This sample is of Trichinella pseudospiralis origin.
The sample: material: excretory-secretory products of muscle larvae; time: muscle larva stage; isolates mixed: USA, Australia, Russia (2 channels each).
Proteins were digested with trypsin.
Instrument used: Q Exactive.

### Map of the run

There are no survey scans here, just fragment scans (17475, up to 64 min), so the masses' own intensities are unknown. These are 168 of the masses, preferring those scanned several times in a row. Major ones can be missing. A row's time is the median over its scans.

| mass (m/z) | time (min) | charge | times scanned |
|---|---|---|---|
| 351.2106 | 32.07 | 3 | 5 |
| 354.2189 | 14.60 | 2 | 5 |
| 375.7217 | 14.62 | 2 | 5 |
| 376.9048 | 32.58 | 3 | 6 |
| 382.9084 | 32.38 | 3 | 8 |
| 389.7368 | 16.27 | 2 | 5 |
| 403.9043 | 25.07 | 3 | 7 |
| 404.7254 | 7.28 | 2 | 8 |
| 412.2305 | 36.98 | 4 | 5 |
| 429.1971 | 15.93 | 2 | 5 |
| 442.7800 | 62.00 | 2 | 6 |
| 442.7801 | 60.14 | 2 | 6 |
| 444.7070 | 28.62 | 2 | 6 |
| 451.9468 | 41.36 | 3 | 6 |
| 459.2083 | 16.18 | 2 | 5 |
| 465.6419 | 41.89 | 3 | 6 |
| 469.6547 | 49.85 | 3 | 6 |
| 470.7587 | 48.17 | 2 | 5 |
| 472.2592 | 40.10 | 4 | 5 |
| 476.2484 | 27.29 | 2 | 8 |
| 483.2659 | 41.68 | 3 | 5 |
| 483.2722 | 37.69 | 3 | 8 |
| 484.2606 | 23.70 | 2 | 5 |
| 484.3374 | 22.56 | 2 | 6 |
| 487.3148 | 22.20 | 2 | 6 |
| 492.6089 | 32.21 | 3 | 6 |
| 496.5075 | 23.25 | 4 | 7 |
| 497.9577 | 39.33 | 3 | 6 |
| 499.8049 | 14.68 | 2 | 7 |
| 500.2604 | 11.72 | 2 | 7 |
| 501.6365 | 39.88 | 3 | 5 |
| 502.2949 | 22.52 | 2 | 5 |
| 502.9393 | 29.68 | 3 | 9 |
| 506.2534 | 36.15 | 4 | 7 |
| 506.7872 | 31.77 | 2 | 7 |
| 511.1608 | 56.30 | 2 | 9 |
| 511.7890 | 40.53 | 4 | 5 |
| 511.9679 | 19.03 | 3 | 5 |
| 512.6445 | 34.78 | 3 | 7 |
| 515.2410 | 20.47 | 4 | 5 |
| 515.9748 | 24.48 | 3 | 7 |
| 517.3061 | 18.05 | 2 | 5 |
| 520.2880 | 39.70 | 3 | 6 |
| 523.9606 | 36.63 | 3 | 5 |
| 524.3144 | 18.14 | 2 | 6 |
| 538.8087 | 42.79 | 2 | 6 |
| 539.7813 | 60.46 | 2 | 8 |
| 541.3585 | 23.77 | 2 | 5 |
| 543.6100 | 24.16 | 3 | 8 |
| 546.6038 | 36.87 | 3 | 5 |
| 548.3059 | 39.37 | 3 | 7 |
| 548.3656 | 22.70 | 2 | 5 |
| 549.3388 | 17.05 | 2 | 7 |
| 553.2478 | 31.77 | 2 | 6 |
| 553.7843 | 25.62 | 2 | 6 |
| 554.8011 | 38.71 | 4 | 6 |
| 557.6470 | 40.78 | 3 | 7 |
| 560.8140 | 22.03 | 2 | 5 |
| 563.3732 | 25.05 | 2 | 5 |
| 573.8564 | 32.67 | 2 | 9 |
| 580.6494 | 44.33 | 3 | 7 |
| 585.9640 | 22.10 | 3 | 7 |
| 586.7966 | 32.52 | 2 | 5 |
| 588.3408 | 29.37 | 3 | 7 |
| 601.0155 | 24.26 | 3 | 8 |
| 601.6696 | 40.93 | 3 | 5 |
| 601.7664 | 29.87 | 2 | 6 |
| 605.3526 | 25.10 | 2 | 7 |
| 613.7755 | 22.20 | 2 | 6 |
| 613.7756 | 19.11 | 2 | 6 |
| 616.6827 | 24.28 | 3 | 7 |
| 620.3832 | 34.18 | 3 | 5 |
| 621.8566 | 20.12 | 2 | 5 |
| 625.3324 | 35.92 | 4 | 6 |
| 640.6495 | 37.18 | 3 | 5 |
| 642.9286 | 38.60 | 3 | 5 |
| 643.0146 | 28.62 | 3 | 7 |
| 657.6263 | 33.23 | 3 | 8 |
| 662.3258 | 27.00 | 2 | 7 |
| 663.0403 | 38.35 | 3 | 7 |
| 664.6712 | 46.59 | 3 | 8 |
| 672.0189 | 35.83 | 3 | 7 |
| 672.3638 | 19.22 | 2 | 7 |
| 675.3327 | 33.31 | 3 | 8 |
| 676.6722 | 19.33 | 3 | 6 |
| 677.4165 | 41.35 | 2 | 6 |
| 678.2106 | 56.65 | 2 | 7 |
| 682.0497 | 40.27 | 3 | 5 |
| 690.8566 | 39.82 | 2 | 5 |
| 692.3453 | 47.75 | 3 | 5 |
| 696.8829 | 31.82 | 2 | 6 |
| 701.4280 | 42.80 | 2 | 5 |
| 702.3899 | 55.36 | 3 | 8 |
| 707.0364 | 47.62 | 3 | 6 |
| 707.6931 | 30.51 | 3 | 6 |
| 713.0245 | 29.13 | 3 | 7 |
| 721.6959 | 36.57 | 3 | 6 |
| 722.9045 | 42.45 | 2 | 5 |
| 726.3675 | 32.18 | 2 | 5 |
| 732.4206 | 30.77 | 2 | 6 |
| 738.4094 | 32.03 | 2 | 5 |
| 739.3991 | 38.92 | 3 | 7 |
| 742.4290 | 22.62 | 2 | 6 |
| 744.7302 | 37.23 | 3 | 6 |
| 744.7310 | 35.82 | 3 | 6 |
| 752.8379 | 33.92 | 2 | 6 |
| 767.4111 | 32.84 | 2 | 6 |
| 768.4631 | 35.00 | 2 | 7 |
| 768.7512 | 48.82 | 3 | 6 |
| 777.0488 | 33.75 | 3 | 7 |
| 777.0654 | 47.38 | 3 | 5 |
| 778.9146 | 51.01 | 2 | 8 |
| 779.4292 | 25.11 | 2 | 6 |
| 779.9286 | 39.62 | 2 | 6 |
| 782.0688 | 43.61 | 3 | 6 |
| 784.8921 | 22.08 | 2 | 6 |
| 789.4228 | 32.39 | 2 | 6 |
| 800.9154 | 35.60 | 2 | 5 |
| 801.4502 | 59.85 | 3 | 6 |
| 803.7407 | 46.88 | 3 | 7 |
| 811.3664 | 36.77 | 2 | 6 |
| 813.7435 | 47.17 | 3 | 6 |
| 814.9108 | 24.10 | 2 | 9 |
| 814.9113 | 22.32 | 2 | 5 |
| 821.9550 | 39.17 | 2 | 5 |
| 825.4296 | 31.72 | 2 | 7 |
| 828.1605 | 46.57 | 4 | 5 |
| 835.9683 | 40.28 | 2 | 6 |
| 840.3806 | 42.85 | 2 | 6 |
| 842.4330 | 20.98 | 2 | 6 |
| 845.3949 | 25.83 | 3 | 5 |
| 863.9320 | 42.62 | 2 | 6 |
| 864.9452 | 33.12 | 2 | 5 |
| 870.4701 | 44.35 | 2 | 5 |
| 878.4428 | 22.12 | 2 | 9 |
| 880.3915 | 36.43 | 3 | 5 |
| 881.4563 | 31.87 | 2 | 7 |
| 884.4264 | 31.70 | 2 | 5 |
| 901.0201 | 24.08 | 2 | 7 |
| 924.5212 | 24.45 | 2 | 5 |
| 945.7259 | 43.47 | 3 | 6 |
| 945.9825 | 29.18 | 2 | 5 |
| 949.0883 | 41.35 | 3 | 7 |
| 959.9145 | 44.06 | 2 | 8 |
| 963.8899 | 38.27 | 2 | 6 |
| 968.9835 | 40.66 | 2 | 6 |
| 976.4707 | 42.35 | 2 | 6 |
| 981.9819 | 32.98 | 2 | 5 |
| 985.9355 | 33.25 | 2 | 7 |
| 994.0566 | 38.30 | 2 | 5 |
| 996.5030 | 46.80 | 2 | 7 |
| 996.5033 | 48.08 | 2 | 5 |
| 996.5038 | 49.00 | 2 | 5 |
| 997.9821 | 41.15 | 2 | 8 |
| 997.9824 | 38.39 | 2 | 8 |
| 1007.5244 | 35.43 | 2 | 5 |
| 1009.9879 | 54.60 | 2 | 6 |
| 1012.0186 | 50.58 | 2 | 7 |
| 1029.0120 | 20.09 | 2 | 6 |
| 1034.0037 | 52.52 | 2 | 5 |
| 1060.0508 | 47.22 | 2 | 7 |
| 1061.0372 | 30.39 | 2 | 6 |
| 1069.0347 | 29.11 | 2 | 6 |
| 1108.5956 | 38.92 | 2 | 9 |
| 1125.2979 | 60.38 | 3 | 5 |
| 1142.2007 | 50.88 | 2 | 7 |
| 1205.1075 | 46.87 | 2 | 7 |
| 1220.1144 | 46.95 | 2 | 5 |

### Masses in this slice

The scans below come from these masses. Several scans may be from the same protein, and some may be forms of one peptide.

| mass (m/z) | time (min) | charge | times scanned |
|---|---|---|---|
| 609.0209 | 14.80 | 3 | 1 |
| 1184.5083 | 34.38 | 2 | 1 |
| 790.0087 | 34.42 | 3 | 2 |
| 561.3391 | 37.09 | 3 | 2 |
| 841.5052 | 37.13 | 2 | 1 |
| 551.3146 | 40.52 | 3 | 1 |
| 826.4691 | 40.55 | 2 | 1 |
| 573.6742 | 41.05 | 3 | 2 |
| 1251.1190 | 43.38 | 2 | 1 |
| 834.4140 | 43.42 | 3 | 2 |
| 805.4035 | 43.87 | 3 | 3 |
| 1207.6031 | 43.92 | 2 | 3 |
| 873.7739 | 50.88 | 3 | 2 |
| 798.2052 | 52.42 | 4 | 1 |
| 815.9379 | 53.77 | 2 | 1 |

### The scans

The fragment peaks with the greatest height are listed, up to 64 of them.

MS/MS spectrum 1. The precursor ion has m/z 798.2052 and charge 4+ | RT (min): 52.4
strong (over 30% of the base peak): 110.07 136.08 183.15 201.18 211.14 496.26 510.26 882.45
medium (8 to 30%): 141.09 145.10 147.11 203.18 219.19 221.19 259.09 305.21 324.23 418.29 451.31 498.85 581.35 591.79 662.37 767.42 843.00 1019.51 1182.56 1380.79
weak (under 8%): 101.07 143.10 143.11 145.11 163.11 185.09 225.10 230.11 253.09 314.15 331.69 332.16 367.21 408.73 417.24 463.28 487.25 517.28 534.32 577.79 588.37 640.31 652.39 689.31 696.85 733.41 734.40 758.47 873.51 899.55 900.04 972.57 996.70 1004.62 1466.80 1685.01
Peak labels:
- 451.31: y1
- 996.70: y3
- 498.85: y3^2
- 1685.01: y9
- 843.00: y9^2
- 899.55: y10^2
- 1004.62: y12^2
- 418.29: b1
- 581.35: b2
- 652.39: b3
- 767.42: b4
- 882.45: b5
- 1019.51: b6
- 510.26: b6^2
- 1182.56: b7
- 591.79: b7^2
- 640.31: b8^2
- 696.85: b9^2
- 183.15: internal-PI-CO
- 185.09: internal-PS
- 211.14: internal-PI
- 225.10: internal-DH-CO
- 253.09: internal-DH
- 314.15: internal-PSF-H2O
- 324.23: internal-PIL
- 332.16: internal-PSF
- 689.31: internal-PSFLED
- 110.07: imm(H)
- 136.08: imm(Y)
- 305.21: whole tag
Call: (itraq8)-LYADDHYPILPSFLEDLK(itraq8)K(itraq8)
Assignment confidence: 0.99

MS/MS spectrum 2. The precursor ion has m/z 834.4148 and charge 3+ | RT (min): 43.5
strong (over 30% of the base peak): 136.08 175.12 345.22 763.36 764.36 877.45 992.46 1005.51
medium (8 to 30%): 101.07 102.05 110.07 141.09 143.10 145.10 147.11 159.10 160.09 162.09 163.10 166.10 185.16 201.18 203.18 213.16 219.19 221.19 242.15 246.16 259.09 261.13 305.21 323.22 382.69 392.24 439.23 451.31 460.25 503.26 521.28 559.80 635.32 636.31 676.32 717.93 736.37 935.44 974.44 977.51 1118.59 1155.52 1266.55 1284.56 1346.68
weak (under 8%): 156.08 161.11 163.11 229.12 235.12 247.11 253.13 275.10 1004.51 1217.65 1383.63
Peak labels:
- 175.12: y1
- 246.16: y2
- 345.22: y3
- 460.25: y4
- 676.32: y6
- 763.36: y7
- 935.44: y9
- 992.46: y10
- 1155.52: y11
- 1284.56: y12
- 1383.63: y13
- 392.24: b1
- 521.28: b2
- 635.32: b3
- 764.36: b4
- 877.45: b5
- 1005.51: b6
- 1118.59: b7
- 1217.65: b8
- 1346.68: b9
- 974.44: y10-H2O
- 1266.55: y12-H2O
- 736.37: a4
- 977.51: a6
- 185.16: internal-LV-CO
- 213.16: internal-LV
- 229.12: internal-VE
- 242.15: internal-LQ
- 101.07: imm(Q)
- 102.05: imm(E)
- 136.08: imm(Y)
Call: (itraq8)-SENELQLVEYGTASSEDVAR
Assignment confidence: 0.99

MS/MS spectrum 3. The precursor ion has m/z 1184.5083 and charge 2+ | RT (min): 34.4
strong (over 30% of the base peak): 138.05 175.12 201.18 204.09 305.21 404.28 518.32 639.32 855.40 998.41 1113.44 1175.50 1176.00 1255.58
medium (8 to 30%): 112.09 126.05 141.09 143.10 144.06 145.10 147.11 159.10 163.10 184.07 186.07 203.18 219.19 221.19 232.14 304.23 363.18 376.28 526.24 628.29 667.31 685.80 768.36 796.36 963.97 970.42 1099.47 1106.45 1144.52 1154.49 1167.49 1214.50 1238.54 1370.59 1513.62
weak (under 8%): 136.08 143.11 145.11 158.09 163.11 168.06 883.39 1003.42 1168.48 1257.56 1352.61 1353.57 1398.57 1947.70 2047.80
Peak labels:
- 175.12: y1
- 232.14: y2
- 363.18: y3
- 526.24: y4
- 639.32: y5
- 768.36: y6
- 855.40: y7
- 970.42: y8
- 1255.58: y10
- 628.29: y10^2
- 1370.59: y11
- 685.80: y11^2
- 404.28: b1
- 518.32: b2
- 667.31: b3
- 796.36: b4
- 883.39: b5
- 998.41: b6
- 1113.44: b7
- 1398.57: b9
- 1513.62: b10
- 1003.42: b14^2
- 158.09: y1-NH3
- 1238.54: y10-NH3
- 1353.57: y11-NH3
- 1947.70: y16-NH3
- 376.28: a1
- 1175.50: p-H2O^2
- 1176.00: p-NH3^2
- 112.09: imm(R-NH3)
- 136.08: imm(Y)
- 305.21: whole tag
Call: (itraq8)-VNC(mmts)ESDDERDSELYMGR
Assignment confidence: 0.99

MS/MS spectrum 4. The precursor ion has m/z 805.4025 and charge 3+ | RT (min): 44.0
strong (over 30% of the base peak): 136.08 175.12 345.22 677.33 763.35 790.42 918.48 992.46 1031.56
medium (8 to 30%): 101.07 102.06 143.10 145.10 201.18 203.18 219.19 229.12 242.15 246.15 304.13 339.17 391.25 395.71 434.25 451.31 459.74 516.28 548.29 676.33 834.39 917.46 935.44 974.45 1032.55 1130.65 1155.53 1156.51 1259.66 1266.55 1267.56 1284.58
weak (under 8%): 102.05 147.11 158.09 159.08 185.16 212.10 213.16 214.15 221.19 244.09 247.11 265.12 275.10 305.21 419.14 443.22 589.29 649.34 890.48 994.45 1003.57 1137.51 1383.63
Against scan 2, the neutral mass is about 87.04 Da lighter. The peaks in common include scan 2's y3, y6, y7, y9, y10, y11, y12 and y13. Shifted by that mass: that scan's b2 to 434.25 (b1 here), b3 to 548.29 (b2 here), b4 to 677.33 (b3 here), b5 to 790.42 (b4 here), b6 to 918.48 (b5 here).
Peak labels:
- 175.12: y1
- 246.15: y2
- 345.22: y3
- 589.29: y5
- 676.33: y6
- 763.35: y7
- 834.39: y8
- 935.44: y9
- 992.46: y10
- 1155.53: y11
- 1284.58: y12
- 1383.63: y13
- 434.25: b1
- 548.29: b2
- 677.33: b3
- 790.42: b4
- 918.48: b5
- 1031.56: b6
- 1130.65: b7
- 1259.66: b8
- 158.09: y1-NH3
- 443.22: y4-NH3
- 974.45: y10-H2O
- 1137.51: y11-H2O
- 1266.55: y12-H2O
- 1267.56: y12-NH3
- 649.34: a3
- 890.48: a5
- 1003.57: a6
- 159.08: internal-GT
- 185.16: internal-LV-CO
- 213.16: internal-LV
- 214.15: internal-LQ-CO
- 229.12: internal-VE
- 242.15: internal-LQ
- 244.09: internal-NE
- 419.14: internal-SSED
- 101.07: imm(Q)
- 102.06: imm(E)
- 136.08: imm(Y)
Call: (itraq8)-ENELQLVEYGTASSEDVAR
Assignment confidence: 0.99

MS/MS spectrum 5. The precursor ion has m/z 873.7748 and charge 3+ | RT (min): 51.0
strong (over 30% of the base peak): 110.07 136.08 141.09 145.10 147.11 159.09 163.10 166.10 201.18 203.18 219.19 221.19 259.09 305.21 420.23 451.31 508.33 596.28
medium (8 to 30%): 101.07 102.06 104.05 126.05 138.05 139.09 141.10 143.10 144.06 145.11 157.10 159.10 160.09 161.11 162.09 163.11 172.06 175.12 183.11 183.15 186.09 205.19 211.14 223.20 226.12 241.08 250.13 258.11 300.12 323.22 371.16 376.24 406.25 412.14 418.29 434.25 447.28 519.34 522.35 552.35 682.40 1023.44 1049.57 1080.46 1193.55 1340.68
Peak labels:
- 451.31: y1
- 508.33: y2
- 420.23: b1
- 1023.44: b6
- 1080.46: b7
- 1193.55: b8
- 376.24: y4-NH3^2
- 101.07: imm(Q)
- 102.06: imm(E)
- 104.05: imm(M)
- 305.21: whole tag
Call: (itraq8)-DSEEEEGLMGQVNEFIGK(itraq8)
Assignment confidence: 0.65

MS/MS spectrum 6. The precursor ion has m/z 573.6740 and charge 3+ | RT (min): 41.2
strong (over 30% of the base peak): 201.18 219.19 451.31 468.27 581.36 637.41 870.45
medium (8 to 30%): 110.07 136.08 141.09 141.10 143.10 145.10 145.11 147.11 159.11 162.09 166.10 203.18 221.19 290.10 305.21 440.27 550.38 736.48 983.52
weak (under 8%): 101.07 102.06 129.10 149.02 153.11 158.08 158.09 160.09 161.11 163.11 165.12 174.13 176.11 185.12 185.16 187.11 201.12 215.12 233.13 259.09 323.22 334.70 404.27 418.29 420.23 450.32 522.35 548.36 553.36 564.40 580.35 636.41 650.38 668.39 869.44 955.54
Peak labels:
- 451.31: y1
- 550.38: y2
- 637.41: y3
- 736.48: y4
- 468.27: b1
- 581.36: b2
- 668.39: b3
- 870.45: b5
- 983.52: b6
- 650.38: b3-H2O
- 440.27: a1
- 553.36: a2
- 187.11: internal-VS
- 201.12: internal-LS
- 290.10: internal-SSD
- 136.08: imm(Y)
- 305.21: whole tag
Call: (itraq8)-YLSSDLVSVK(itraq8)
Assignment confidence: 0.99

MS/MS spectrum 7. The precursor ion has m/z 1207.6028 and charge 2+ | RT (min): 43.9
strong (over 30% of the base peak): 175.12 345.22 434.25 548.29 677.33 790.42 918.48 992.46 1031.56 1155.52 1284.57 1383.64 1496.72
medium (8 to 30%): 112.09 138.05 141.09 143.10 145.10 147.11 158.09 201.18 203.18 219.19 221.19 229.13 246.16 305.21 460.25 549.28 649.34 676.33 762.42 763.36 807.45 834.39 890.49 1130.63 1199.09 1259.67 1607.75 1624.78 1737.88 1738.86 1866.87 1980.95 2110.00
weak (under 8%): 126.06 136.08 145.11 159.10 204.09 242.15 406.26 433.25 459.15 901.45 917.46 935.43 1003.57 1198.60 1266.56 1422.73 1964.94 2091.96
The same neutral mass as scan 4, in a different charge state and at about the same time. Recurring here: scan 4's y6, y7, y8, y9, y10, y11, y12 and y13.
Peak labels:
- 175.12: y1
- 246.16: y2
- 345.22: y3
- 460.25: y4
- 676.33: y6
- 763.36: y7
- 834.39: y8
- 935.43: y9
- 992.46: y10
- 1155.52: y11
- 1284.57: y12
- 1383.64: y13
- 1496.72: y14
- 1624.78: y15
- 1737.88: y16
- 1980.95: y18
- 434.25: b1
- 548.29: b2
- 677.33: b3
- 790.42: b4
- 918.48: b5
- 1031.56: b6
- 1130.63: b7
- 1259.67: b8
- 1422.73: b9
- 1738.86: b13
- 158.09: y1-NH3
- 229.13: y2-NH3
- 1266.56: y12-H2O
- 1607.75: y15-NH3
- 901.45: b5-NH3
- 406.26: a1
- 649.34: a3
- 762.42: a4
- 890.49: a5
- 1003.57: a6
- 1198.60: p-H2O^2
- 1199.09: p-NH3^2
- 242.15: internal-LQ
- 112.09: imm(R-NH3)
- 136.08: imm(Y)
Call: (itraq8)-ENELQLVEYGTASSEDVAR
Assignment confidence: 0.99

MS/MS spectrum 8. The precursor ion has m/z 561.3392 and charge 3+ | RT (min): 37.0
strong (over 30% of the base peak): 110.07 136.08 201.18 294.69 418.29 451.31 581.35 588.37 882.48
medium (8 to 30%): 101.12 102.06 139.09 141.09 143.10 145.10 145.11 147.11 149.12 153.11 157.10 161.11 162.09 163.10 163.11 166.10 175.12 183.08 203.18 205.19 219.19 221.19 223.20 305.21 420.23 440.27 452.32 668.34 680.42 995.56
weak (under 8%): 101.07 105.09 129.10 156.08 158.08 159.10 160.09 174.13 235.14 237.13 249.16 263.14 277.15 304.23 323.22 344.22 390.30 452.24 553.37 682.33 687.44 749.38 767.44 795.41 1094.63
Peak labels:
- 451.31: y1
- 588.37: y2
- 294.69: y2^2
- 687.44: y3
- 344.22: y3^2
- 418.29: b1
- 581.35: b2
- 680.42: b3
- 767.44: b4
- 882.48: b5
- 995.56: b6
- 1094.63: b7
- 390.30: a1
- 235.14: internal-YV-CO
- 237.13: internal-VH
- 263.14: internal-YV
- 110.07: imm(H)
- 136.08: imm(Y)
- 305.21: whole tag
Call: (itraq8)-LYVSDIVHK(itraq8)
Assignment confidence: 0.99

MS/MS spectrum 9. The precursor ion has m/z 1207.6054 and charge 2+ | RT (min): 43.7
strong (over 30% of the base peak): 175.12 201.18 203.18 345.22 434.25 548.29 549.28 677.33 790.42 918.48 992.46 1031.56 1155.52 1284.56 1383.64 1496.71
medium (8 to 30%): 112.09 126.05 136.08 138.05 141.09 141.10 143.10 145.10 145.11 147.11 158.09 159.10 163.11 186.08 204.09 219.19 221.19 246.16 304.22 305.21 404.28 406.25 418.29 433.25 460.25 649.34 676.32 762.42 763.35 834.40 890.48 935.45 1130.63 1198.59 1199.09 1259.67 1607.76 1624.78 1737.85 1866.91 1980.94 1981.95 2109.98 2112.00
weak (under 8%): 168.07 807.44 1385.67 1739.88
The same precursor as scan 7 and at about the same time. Shared peaks include scan 7's y10, y11, y12, y13, y14, y15, y16 and y18.
Peak labels:
- 175.12: y1
- 246.16: y2
- 345.22: y3
- 460.25: y4
- 676.32: y6
- 763.35: y7
- 834.40: y8
- 935.45: y9
- 992.46: y10
- 1155.52: y11
- 1284.56: y12
- 1383.64: y13
- 1496.71: y14
- 1624.78: y15
- 1737.85: y16
- 1866.91: y17
- 1980.94: y18
- 434.25: b1
- 548.29: b2
- 677.33: b3
- 790.42: b4
- 918.48: b5
- 1031.56: b6
- 1130.63: b7
- 1259.67: b8
- 158.09: y1-NH3
- 1607.76: y15-NH3
- 406.25: a1
- 649.34: a3
- 762.42: a4
- 890.48: a5
- 1198.59: p-H2O^2
- 1199.09: p-NH3^2
- 112.09: imm(R-NH3)
- 136.08: imm(Y)
- 1981.95: y18 isotope
Call: (itraq8)-ENELQLVEYGTASSEDVAR
Assignment confidence: 0.99

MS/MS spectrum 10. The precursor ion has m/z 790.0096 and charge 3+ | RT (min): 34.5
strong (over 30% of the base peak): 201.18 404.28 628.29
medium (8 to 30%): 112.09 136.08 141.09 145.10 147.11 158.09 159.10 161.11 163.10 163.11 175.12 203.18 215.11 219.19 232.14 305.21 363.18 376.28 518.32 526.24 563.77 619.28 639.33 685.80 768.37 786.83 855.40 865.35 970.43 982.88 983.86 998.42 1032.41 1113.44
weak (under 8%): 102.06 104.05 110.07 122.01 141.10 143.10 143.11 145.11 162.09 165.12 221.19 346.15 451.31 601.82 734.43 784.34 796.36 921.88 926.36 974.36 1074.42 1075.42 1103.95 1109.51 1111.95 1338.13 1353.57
The same neutral mass as scan 3, at another charge and at about the same time. The peaks in common include scan 3's y3, y4, y5, y6, y7, y8, y10^2 and y11^2.
Peak labels:
- 175.12: y1
- 232.14: y2
- 363.18: y3
- 526.24: y4
- 639.33: y5
- 768.37: y6
- 855.40: y7
- 970.43: y8
- 563.77: y9^2
- 628.29: y10^2
- 685.80: y11^2
- 786.83: y13^2
- 982.88: y16^2
- 404.28: b1
- 518.32: b2
- 796.36: b4
- 998.42: b6
- 1113.44: b7
- 865.35: b12^2
- 921.88: b13^2
- 158.09: y1-NH3
- 215.11: y2-NH3
- 346.15: y3-NH3
- 1109.51: y9-NH3
- 619.28: y10-H2O^2
- 1353.57: y11-NH3
- 974.36: y16-NH3^2
- 376.28: a1
- 784.34: p-NH3^3
- 102.06: imm(E)
- 104.05: imm(M)
- 112.09: imm(R-NH3)
- 136.08: imm(Y)
- 305.21: whole tag
Call: (itraq8)-VNC(mmts)ESDDERDSELYMGR
Assignment confidence: 0.99

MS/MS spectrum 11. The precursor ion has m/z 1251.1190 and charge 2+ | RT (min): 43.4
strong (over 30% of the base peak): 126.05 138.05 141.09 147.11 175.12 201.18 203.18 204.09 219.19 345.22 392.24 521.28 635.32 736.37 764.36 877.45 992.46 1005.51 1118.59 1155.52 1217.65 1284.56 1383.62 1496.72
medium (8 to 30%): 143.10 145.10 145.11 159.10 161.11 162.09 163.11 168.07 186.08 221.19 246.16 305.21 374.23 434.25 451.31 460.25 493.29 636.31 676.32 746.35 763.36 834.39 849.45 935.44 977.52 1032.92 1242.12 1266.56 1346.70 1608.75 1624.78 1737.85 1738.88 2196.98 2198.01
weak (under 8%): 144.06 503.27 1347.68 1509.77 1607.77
The same neutral mass as scan 2, in a different charge state and at about the same time. Shared peaks include that scan's y4, y6, y7, y9, y10, y11, y12 and y13.
Peak labels:
- 175.12: y1
- 246.16: y2
- 345.22: y3
- 460.25: y4
- 676.32: y6
- 763.36: y7
- 834.39: y8
- 935.44: y9
- 992.46: y10
- 1155.52: y11
- 1284.56: y12
- 1383.62: y13
- 1496.72: y14
- 1624.78: y15
- 1737.85: y16
- 392.24: b1
- 521.28: b2
- 635.32: b3
- 764.36: b4
- 877.45: b5
- 1005.51: b6
- 1118.59: b7
- 1217.65: b8
- 1346.70: b9
- 1509.77: b10
- 1738.88: b13
- 1266.56: y12-H2O
- 1607.77: y15-NH3
- 746.35: b4-H2O
- 493.29: a2
- 736.37: a4
- 977.52: a6
- 1242.12: p-H2O^2
Call: (itraq8)-SENELQLVEYGTASSEDVAR
Assignment confidence: 0.99

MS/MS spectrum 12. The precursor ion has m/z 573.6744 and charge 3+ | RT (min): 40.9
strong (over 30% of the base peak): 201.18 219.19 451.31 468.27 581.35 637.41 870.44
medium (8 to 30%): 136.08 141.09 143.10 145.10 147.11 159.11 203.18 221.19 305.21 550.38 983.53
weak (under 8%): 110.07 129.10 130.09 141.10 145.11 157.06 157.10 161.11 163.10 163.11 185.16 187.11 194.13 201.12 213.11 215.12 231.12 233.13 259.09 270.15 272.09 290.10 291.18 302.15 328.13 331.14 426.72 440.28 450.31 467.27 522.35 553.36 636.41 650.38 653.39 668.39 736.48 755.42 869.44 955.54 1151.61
The same precursor as scan 6 and at about the same time. The peaks in common include that scan's b2, b3, b5, b6, y1, y2, y3 and y4.
Peak labels:
- 451.31: y1
- 550.38: y2
- 637.41: y3
- 736.48: y4
- 468.27: b1
- 581.35: b2
- 668.39: b3
- 755.42: b4
- 870.44: b5
- 983.53: b6
- 650.38: b3-H2O
- 1151.61: b8-H2O
- 440.28: a1
- 553.36: a2
- 159.11: internal-VS-CO
- 187.11: internal-VS
- 201.12: internal-LS
- 272.09: internal-SSD-H2O
- 290.10: internal-SSD
- 136.08: imm(Y)
- 305.21: whole tag
Call: (itraq8)-YLSSDLVSVK(itraq8)
Assignment confidence: 0.99

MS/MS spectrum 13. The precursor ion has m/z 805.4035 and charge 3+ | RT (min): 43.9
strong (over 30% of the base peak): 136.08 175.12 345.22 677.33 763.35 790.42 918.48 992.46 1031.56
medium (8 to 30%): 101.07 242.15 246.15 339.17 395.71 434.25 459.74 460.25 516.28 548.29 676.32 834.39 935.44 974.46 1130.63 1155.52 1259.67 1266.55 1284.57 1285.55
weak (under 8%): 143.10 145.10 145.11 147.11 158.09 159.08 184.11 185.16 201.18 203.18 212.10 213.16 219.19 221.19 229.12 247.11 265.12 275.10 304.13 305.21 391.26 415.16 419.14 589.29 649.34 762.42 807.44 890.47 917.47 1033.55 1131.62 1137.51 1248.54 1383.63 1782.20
Same neutral mass as scan 7, at another charge and at about the same time. The peaks in common include that scan's y6, y7, y8, y9, y10, y11, y12 and y13.
Peak labels:
- 175.12: y1
- 246.15: y2
- 345.22: y3
- 460.25: y4
- 589.29: y5
- 676.32: y6
- 763.35: y7
- 834.39: y8
- 935.44: y9
- 992.46: y10
- 1155.52: y11
- 1284.57: y12
- 1383.63: y13
- 434.25: b1
- 548.29: b2
- 677.33: b3
- 790.42: b4
- 918.48: b5
- 1031.56: b6
- 1130.63: b7
- 1259.67: b8
- 158.09: y1-NH3
- 974.46: y10-H2O
- 1137.51: y11-H2O
- 1266.55: y12-H2O
- 649.34: a3
- 762.42: a4
- 159.08: internal-GT
- 185.16: internal-LV-CO
- 213.16: internal-LV
- 229.12: internal-VE
- 242.15: internal-LQ
- 419.14: internal-SSED
- 101.07: imm(Q)
- 136.08: imm(Y)
Call: (itraq8)-ENELQLVEYGTASSEDVAR
Assignment confidence: 0.99

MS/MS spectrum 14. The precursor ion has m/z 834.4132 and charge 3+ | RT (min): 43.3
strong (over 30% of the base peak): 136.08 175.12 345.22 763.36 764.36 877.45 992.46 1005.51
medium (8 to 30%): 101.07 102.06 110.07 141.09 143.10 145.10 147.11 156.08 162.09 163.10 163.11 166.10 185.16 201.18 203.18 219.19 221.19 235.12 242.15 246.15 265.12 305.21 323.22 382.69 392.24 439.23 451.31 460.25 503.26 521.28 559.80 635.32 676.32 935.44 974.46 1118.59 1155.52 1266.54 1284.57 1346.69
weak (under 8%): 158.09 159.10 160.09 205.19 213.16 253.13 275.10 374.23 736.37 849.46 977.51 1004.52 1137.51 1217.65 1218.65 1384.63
Same precursor as scan 2 and at about the same time. Shared peaks include that scan's y3, y4, y6, y7, y9, y10, y11 and y12.
Peak labels:
- 175.12: y1
- 246.15: y2
- 345.22: y3
- 460.25: y4
- 676.32: y6
- 763.36: y7
- 935.44: y9
- 992.46: y10
- 1155.52: y11
- 1284.57: y12
- 392.24: b1
- 521.28: b2
- 635.32: b3
- 764.36: b4
- 877.45: b5
- 1005.51: b6
- 1118.59: b7
- 1217.65: b8
- 1346.69: b9
- 158.09: y1-NH3
- 974.46: y10-H2O
- 1137.51: y11-H2O
- 1266.54: y12-H2O
- 736.37: a4
- 849.46: a5
- 185.16: internal-LV-CO
- 213.16: internal-LV
- 242.15: internal-LQ
- 101.07: imm(Q)
- 102.06: imm(E)
- 136.08: imm(Y)
- 1218.65: b8 isotope
Call: (itraq8)-SENELQLVEYGTASSEDVAR
Assignment confidence: 0.99

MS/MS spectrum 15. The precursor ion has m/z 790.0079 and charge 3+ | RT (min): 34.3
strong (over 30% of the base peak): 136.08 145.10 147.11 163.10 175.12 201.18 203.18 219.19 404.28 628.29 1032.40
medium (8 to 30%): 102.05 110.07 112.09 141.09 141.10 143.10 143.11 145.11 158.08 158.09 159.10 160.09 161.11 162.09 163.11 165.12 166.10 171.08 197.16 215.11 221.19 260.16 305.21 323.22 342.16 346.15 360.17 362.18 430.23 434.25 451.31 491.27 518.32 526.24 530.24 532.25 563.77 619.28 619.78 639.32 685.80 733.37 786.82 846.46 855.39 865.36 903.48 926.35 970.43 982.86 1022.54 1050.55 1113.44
Same neutral mass as scan 3, in a different charge state and at about the same time. Shared peaks include scan 3's b7, y1, y4, y5, y7, y8, y10^2 and y11^2.
Peak labels:
- 175.12: y1
- 526.24: y4
- 639.32: y5
- 855.39: y7
- 970.43: y8
- 563.77: y9^2
- 628.29: y10^2
- 685.80: y11^2
- 786.82: y13^2
- 982.86: y16^2
- 404.28: b1
- 518.32: b2
- 1113.44: b7
- 158.09: y1-NH3
- 215.11: y2-NH3
- 346.15: y3-NH3
- 619.28: y10-H2O^2
- 619.78: y10-NH3^2
- 102.05: imm(E)
- 112.09: imm(R-NH3)
- 136.08: imm(Y)
Call: (itraq8)-VNC(mmts)ESDDERDSELYMGR
Assignment confidence: 0.99

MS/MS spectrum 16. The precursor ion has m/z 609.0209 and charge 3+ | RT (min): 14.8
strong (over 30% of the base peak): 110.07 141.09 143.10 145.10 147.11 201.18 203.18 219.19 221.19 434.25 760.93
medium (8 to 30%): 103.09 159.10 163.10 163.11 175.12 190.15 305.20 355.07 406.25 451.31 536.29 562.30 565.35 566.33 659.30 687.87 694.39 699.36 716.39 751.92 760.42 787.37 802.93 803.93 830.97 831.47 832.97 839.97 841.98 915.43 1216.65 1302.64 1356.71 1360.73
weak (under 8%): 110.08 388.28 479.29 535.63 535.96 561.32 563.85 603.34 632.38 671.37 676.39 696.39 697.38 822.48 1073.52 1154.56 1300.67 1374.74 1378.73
Peak labels:
- 451.31: y1
- 565.35: y2
- 694.39: y3
- 563.85: y4^2
- 632.38: y5^2
- 434.25: b1
- 562.30: b2
- 699.36: b3
- 566.33: b4^2
- 1374.74: b6
- 687.87: b6^2
- 676.39: y3-H2O
- 406.25: a1
- 671.37: a3
- 603.34: p-NH3^3
- 110.07: imm(H)
Call: (itraq8)-EQHK(itraq8)ENK(itraq8)
Assignment confidence: 0.90

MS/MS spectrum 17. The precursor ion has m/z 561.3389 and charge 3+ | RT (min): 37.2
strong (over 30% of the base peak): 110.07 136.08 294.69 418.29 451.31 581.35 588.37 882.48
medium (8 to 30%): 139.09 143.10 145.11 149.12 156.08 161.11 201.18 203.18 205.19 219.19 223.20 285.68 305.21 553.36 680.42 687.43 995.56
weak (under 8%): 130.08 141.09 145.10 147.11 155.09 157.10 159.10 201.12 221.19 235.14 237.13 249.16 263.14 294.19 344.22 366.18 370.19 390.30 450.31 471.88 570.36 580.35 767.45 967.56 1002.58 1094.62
Same precursor as scan 8 and at about the same time. The peaks in common include that scan's b5, b6, b7, y1, y2, y2^2, y3 and y3^2.
Peak labels:
- 451.31: y1
- 588.37: y2
- 294.69: y2^2
- 687.43: y3
- 344.22: y3^2
- 1002.58: y6
- 418.29: b1
- 581.35: b2
- 680.42: b3
- 767.45: b4
- 882.48: b5
- 995.56: b6
- 1094.62: b7
- 570.36: y2-H2O
- 390.30: a1
- 553.36: a2
- 967.56: a6
- 235.14: internal-YV-CO
- 237.13: internal-VH
- 263.14: internal-YV
- 110.07: imm(H)
- 136.08: imm(Y)
- 305.21: whole tag
Call: (itraq8)-LYVSDIVHK(itraq8)
Assignment confidence: 0.99

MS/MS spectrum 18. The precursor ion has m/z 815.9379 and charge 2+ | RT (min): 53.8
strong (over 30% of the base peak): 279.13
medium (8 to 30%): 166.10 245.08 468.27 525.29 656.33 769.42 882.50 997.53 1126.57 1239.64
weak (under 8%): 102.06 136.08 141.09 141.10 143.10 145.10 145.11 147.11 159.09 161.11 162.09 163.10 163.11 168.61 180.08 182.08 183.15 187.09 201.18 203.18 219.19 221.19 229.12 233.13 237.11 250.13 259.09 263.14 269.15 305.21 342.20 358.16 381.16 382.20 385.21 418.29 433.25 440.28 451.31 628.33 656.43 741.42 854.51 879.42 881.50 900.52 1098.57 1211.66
Peak labels:
- 182.08: y1
- 279.13: y2
- 468.27: b1
- 525.29: b2
- 656.33: b3
- 769.42: b4
- 882.50: b5
- 997.53: b6
- 1126.57: b7
- 1239.64: b8
- 440.28: a1
- 628.33: a3
- 741.42: a4
- 854.51: a5
- 1098.57: a7
- 1211.66: a8
- 229.12: internal-ID
- 245.08: internal-DE
- 358.16: internal-IDE
- 102.06: imm(E)
- 136.08: imm(Y)
- 305.21: whole tag
Call: (itraq8)-YGMLIDELLPY
Assignment confidence: 0.99

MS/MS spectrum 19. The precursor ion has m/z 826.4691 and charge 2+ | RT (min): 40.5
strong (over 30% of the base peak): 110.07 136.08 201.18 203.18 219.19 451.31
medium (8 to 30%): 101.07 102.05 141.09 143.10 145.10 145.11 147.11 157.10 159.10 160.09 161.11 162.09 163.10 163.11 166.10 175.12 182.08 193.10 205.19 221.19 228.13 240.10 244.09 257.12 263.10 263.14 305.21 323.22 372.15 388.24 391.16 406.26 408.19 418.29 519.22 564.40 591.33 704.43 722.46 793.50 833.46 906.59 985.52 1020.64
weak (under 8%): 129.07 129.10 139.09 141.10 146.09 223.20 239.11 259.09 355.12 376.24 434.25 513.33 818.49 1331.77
Peak labels:
- 451.31: y1
- 564.40: y2
- 722.46: y4
- 793.50: y5
- 906.59: y6
- 1020.64: y7
- 263.10: b2
- 391.16: b3
- 519.22: b4
- 101.07: imm(Q)
- 305.21: whole tag
Call: FDQQLNLAGTLK(itraq8)
Assignment confidence: 0.99

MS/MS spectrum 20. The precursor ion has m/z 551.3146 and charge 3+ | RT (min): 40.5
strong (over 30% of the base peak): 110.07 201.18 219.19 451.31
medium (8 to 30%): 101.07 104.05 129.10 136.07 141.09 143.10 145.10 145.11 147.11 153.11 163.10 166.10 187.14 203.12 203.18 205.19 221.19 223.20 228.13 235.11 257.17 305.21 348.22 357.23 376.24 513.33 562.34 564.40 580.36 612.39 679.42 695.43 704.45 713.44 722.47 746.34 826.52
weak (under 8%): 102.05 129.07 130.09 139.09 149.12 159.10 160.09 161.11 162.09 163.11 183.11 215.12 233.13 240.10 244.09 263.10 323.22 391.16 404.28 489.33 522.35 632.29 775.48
The same neutral mass as scan 19, in a different charge state and at about the same time. The peaks in common include scan 19's b2, b3, y1, y2 and y4.
Peak labels:
- 451.31: y1
- 564.40: y2
- 722.47: y4
- 695.43: y10^2
- 263.10: b2
- 391.16: b3
- 632.29: b5
- 746.34: b6
- 704.45: y4-H2O
- 775.48: y5-H2O
- 235.11: a2
- 101.07: imm(Q)
- 305.21: whole tag
Call: FDQQLNLAGTLK(itraq8)
Assignment confidence: 0.99

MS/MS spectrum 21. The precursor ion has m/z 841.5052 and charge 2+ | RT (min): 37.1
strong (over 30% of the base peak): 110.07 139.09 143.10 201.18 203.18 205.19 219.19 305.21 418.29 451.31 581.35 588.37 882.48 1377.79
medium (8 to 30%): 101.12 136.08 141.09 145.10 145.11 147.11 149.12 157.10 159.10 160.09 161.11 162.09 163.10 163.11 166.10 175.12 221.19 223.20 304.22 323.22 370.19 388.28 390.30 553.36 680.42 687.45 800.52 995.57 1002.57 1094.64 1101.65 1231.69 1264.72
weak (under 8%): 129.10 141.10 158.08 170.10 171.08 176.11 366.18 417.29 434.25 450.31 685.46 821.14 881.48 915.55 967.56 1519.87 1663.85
The same neutral mass as scan 8, at another charge and at about the same time. Recurring here: scan 8's b2, b3, b5, b6, b7, y1, y2 and y3.
Peak labels:
- 451.31: y1
- 588.37: y2
- 687.45: y3
- 800.52: y4
- 915.55: y5
- 1002.57: y6
- 1101.65: y7
- 1264.72: y8
- 418.29: b1
- 581.35: b2
- 680.42: b3
- 882.48: b5
- 995.57: b6
- 1094.64: b7
- 1231.69: b8
- 390.30: a1
- 553.36: a2
- 110.07: imm(H)
- 136.08: imm(Y)
- 305.21: whole tag
Call: (itraq8)-LYVSDIVHK(itraq8)
Assignment confidence: 0.99

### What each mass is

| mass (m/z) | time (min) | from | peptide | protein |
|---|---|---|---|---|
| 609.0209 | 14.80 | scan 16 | (itraq8)-EQHK(itraq8)ENK(itraq8) | Stress response protein nst1 (A0A0V1J092) |
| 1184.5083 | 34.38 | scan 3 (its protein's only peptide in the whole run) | (itraq8)-VNC(mmts)ESDDERDSELYMGR | Uncharacterized protein (A0A0V1FBN3) (rests on one peptide) |
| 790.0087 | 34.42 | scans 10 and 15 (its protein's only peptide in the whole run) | (itraq8)-VNC(mmts)ESDDERDSELYMGR | Uncharacterized protein (A0A0V1FBN3) (rests on one peptide) |
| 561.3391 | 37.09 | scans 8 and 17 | (itraq8)-LYVSDIVHK(itraq8) | serpinb1 |
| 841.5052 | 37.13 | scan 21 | (itraq8)-LYVSDIVHK(itraq8) | serpinb1 |
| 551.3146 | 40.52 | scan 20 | FDQQLNLAGTLK(itraq8) | serpinb1 |
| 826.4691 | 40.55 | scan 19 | FDQQLNLAGTLK(itraq8) | serpinb1 |
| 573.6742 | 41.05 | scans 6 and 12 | (itraq8)-YLSSDLVSVK(itraq8) | serpinb1 |
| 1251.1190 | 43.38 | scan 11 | (itraq8)-SENELQLVEYGTASSEDVAR | Stress response protein nst1 (A0A0V1J092) |
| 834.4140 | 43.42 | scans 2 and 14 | (itraq8)-SENELQLVEYGTASSEDVAR | Stress response protein nst1 (A0A0V1J092) |
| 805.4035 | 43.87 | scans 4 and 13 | (itraq8)-ENELQLVEYGTASSEDVAR | Stress response protein nst1 (A0A0V1J092) |
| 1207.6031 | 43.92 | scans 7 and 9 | (itraq8)-ENELQLVEYGTASSEDVAR | Stress response protein nst1 (A0A0V1J092) |
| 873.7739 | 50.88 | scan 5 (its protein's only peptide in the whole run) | (itraq8)-DSEEEEGLMGQVNEFIGK(itraq8) (uncertain) | cpx-1, if the peptide is right (rests on one peptide) |
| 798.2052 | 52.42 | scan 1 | (itraq8)-LYADDHYPILPSFLEDLK(itraq8)K(itraq8) | serpinb1 |
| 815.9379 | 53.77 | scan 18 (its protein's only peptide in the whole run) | (itraq8)-YGMLIDELLPY | Apple domain-containing protein (A0A0V1IJ16) (rests on one peptide) |

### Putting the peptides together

- Scans 1, 6, 8, 12, 17, 19, 20 and 21: 4 peptides of Leukocyte elastase inhibitor (serpinb1, G3FZ84). These scans cover residues 92-120, 269-280 and 304-312 of its 373 residues.
- Scans 2, 4, 7, 9, 11, 13, 14 and 16: 3 peptides of Stress response protein nst1 (T4B_2257, A0A0V1J092). These scans cover residues 19-38 and 170-176 of its 202 residues.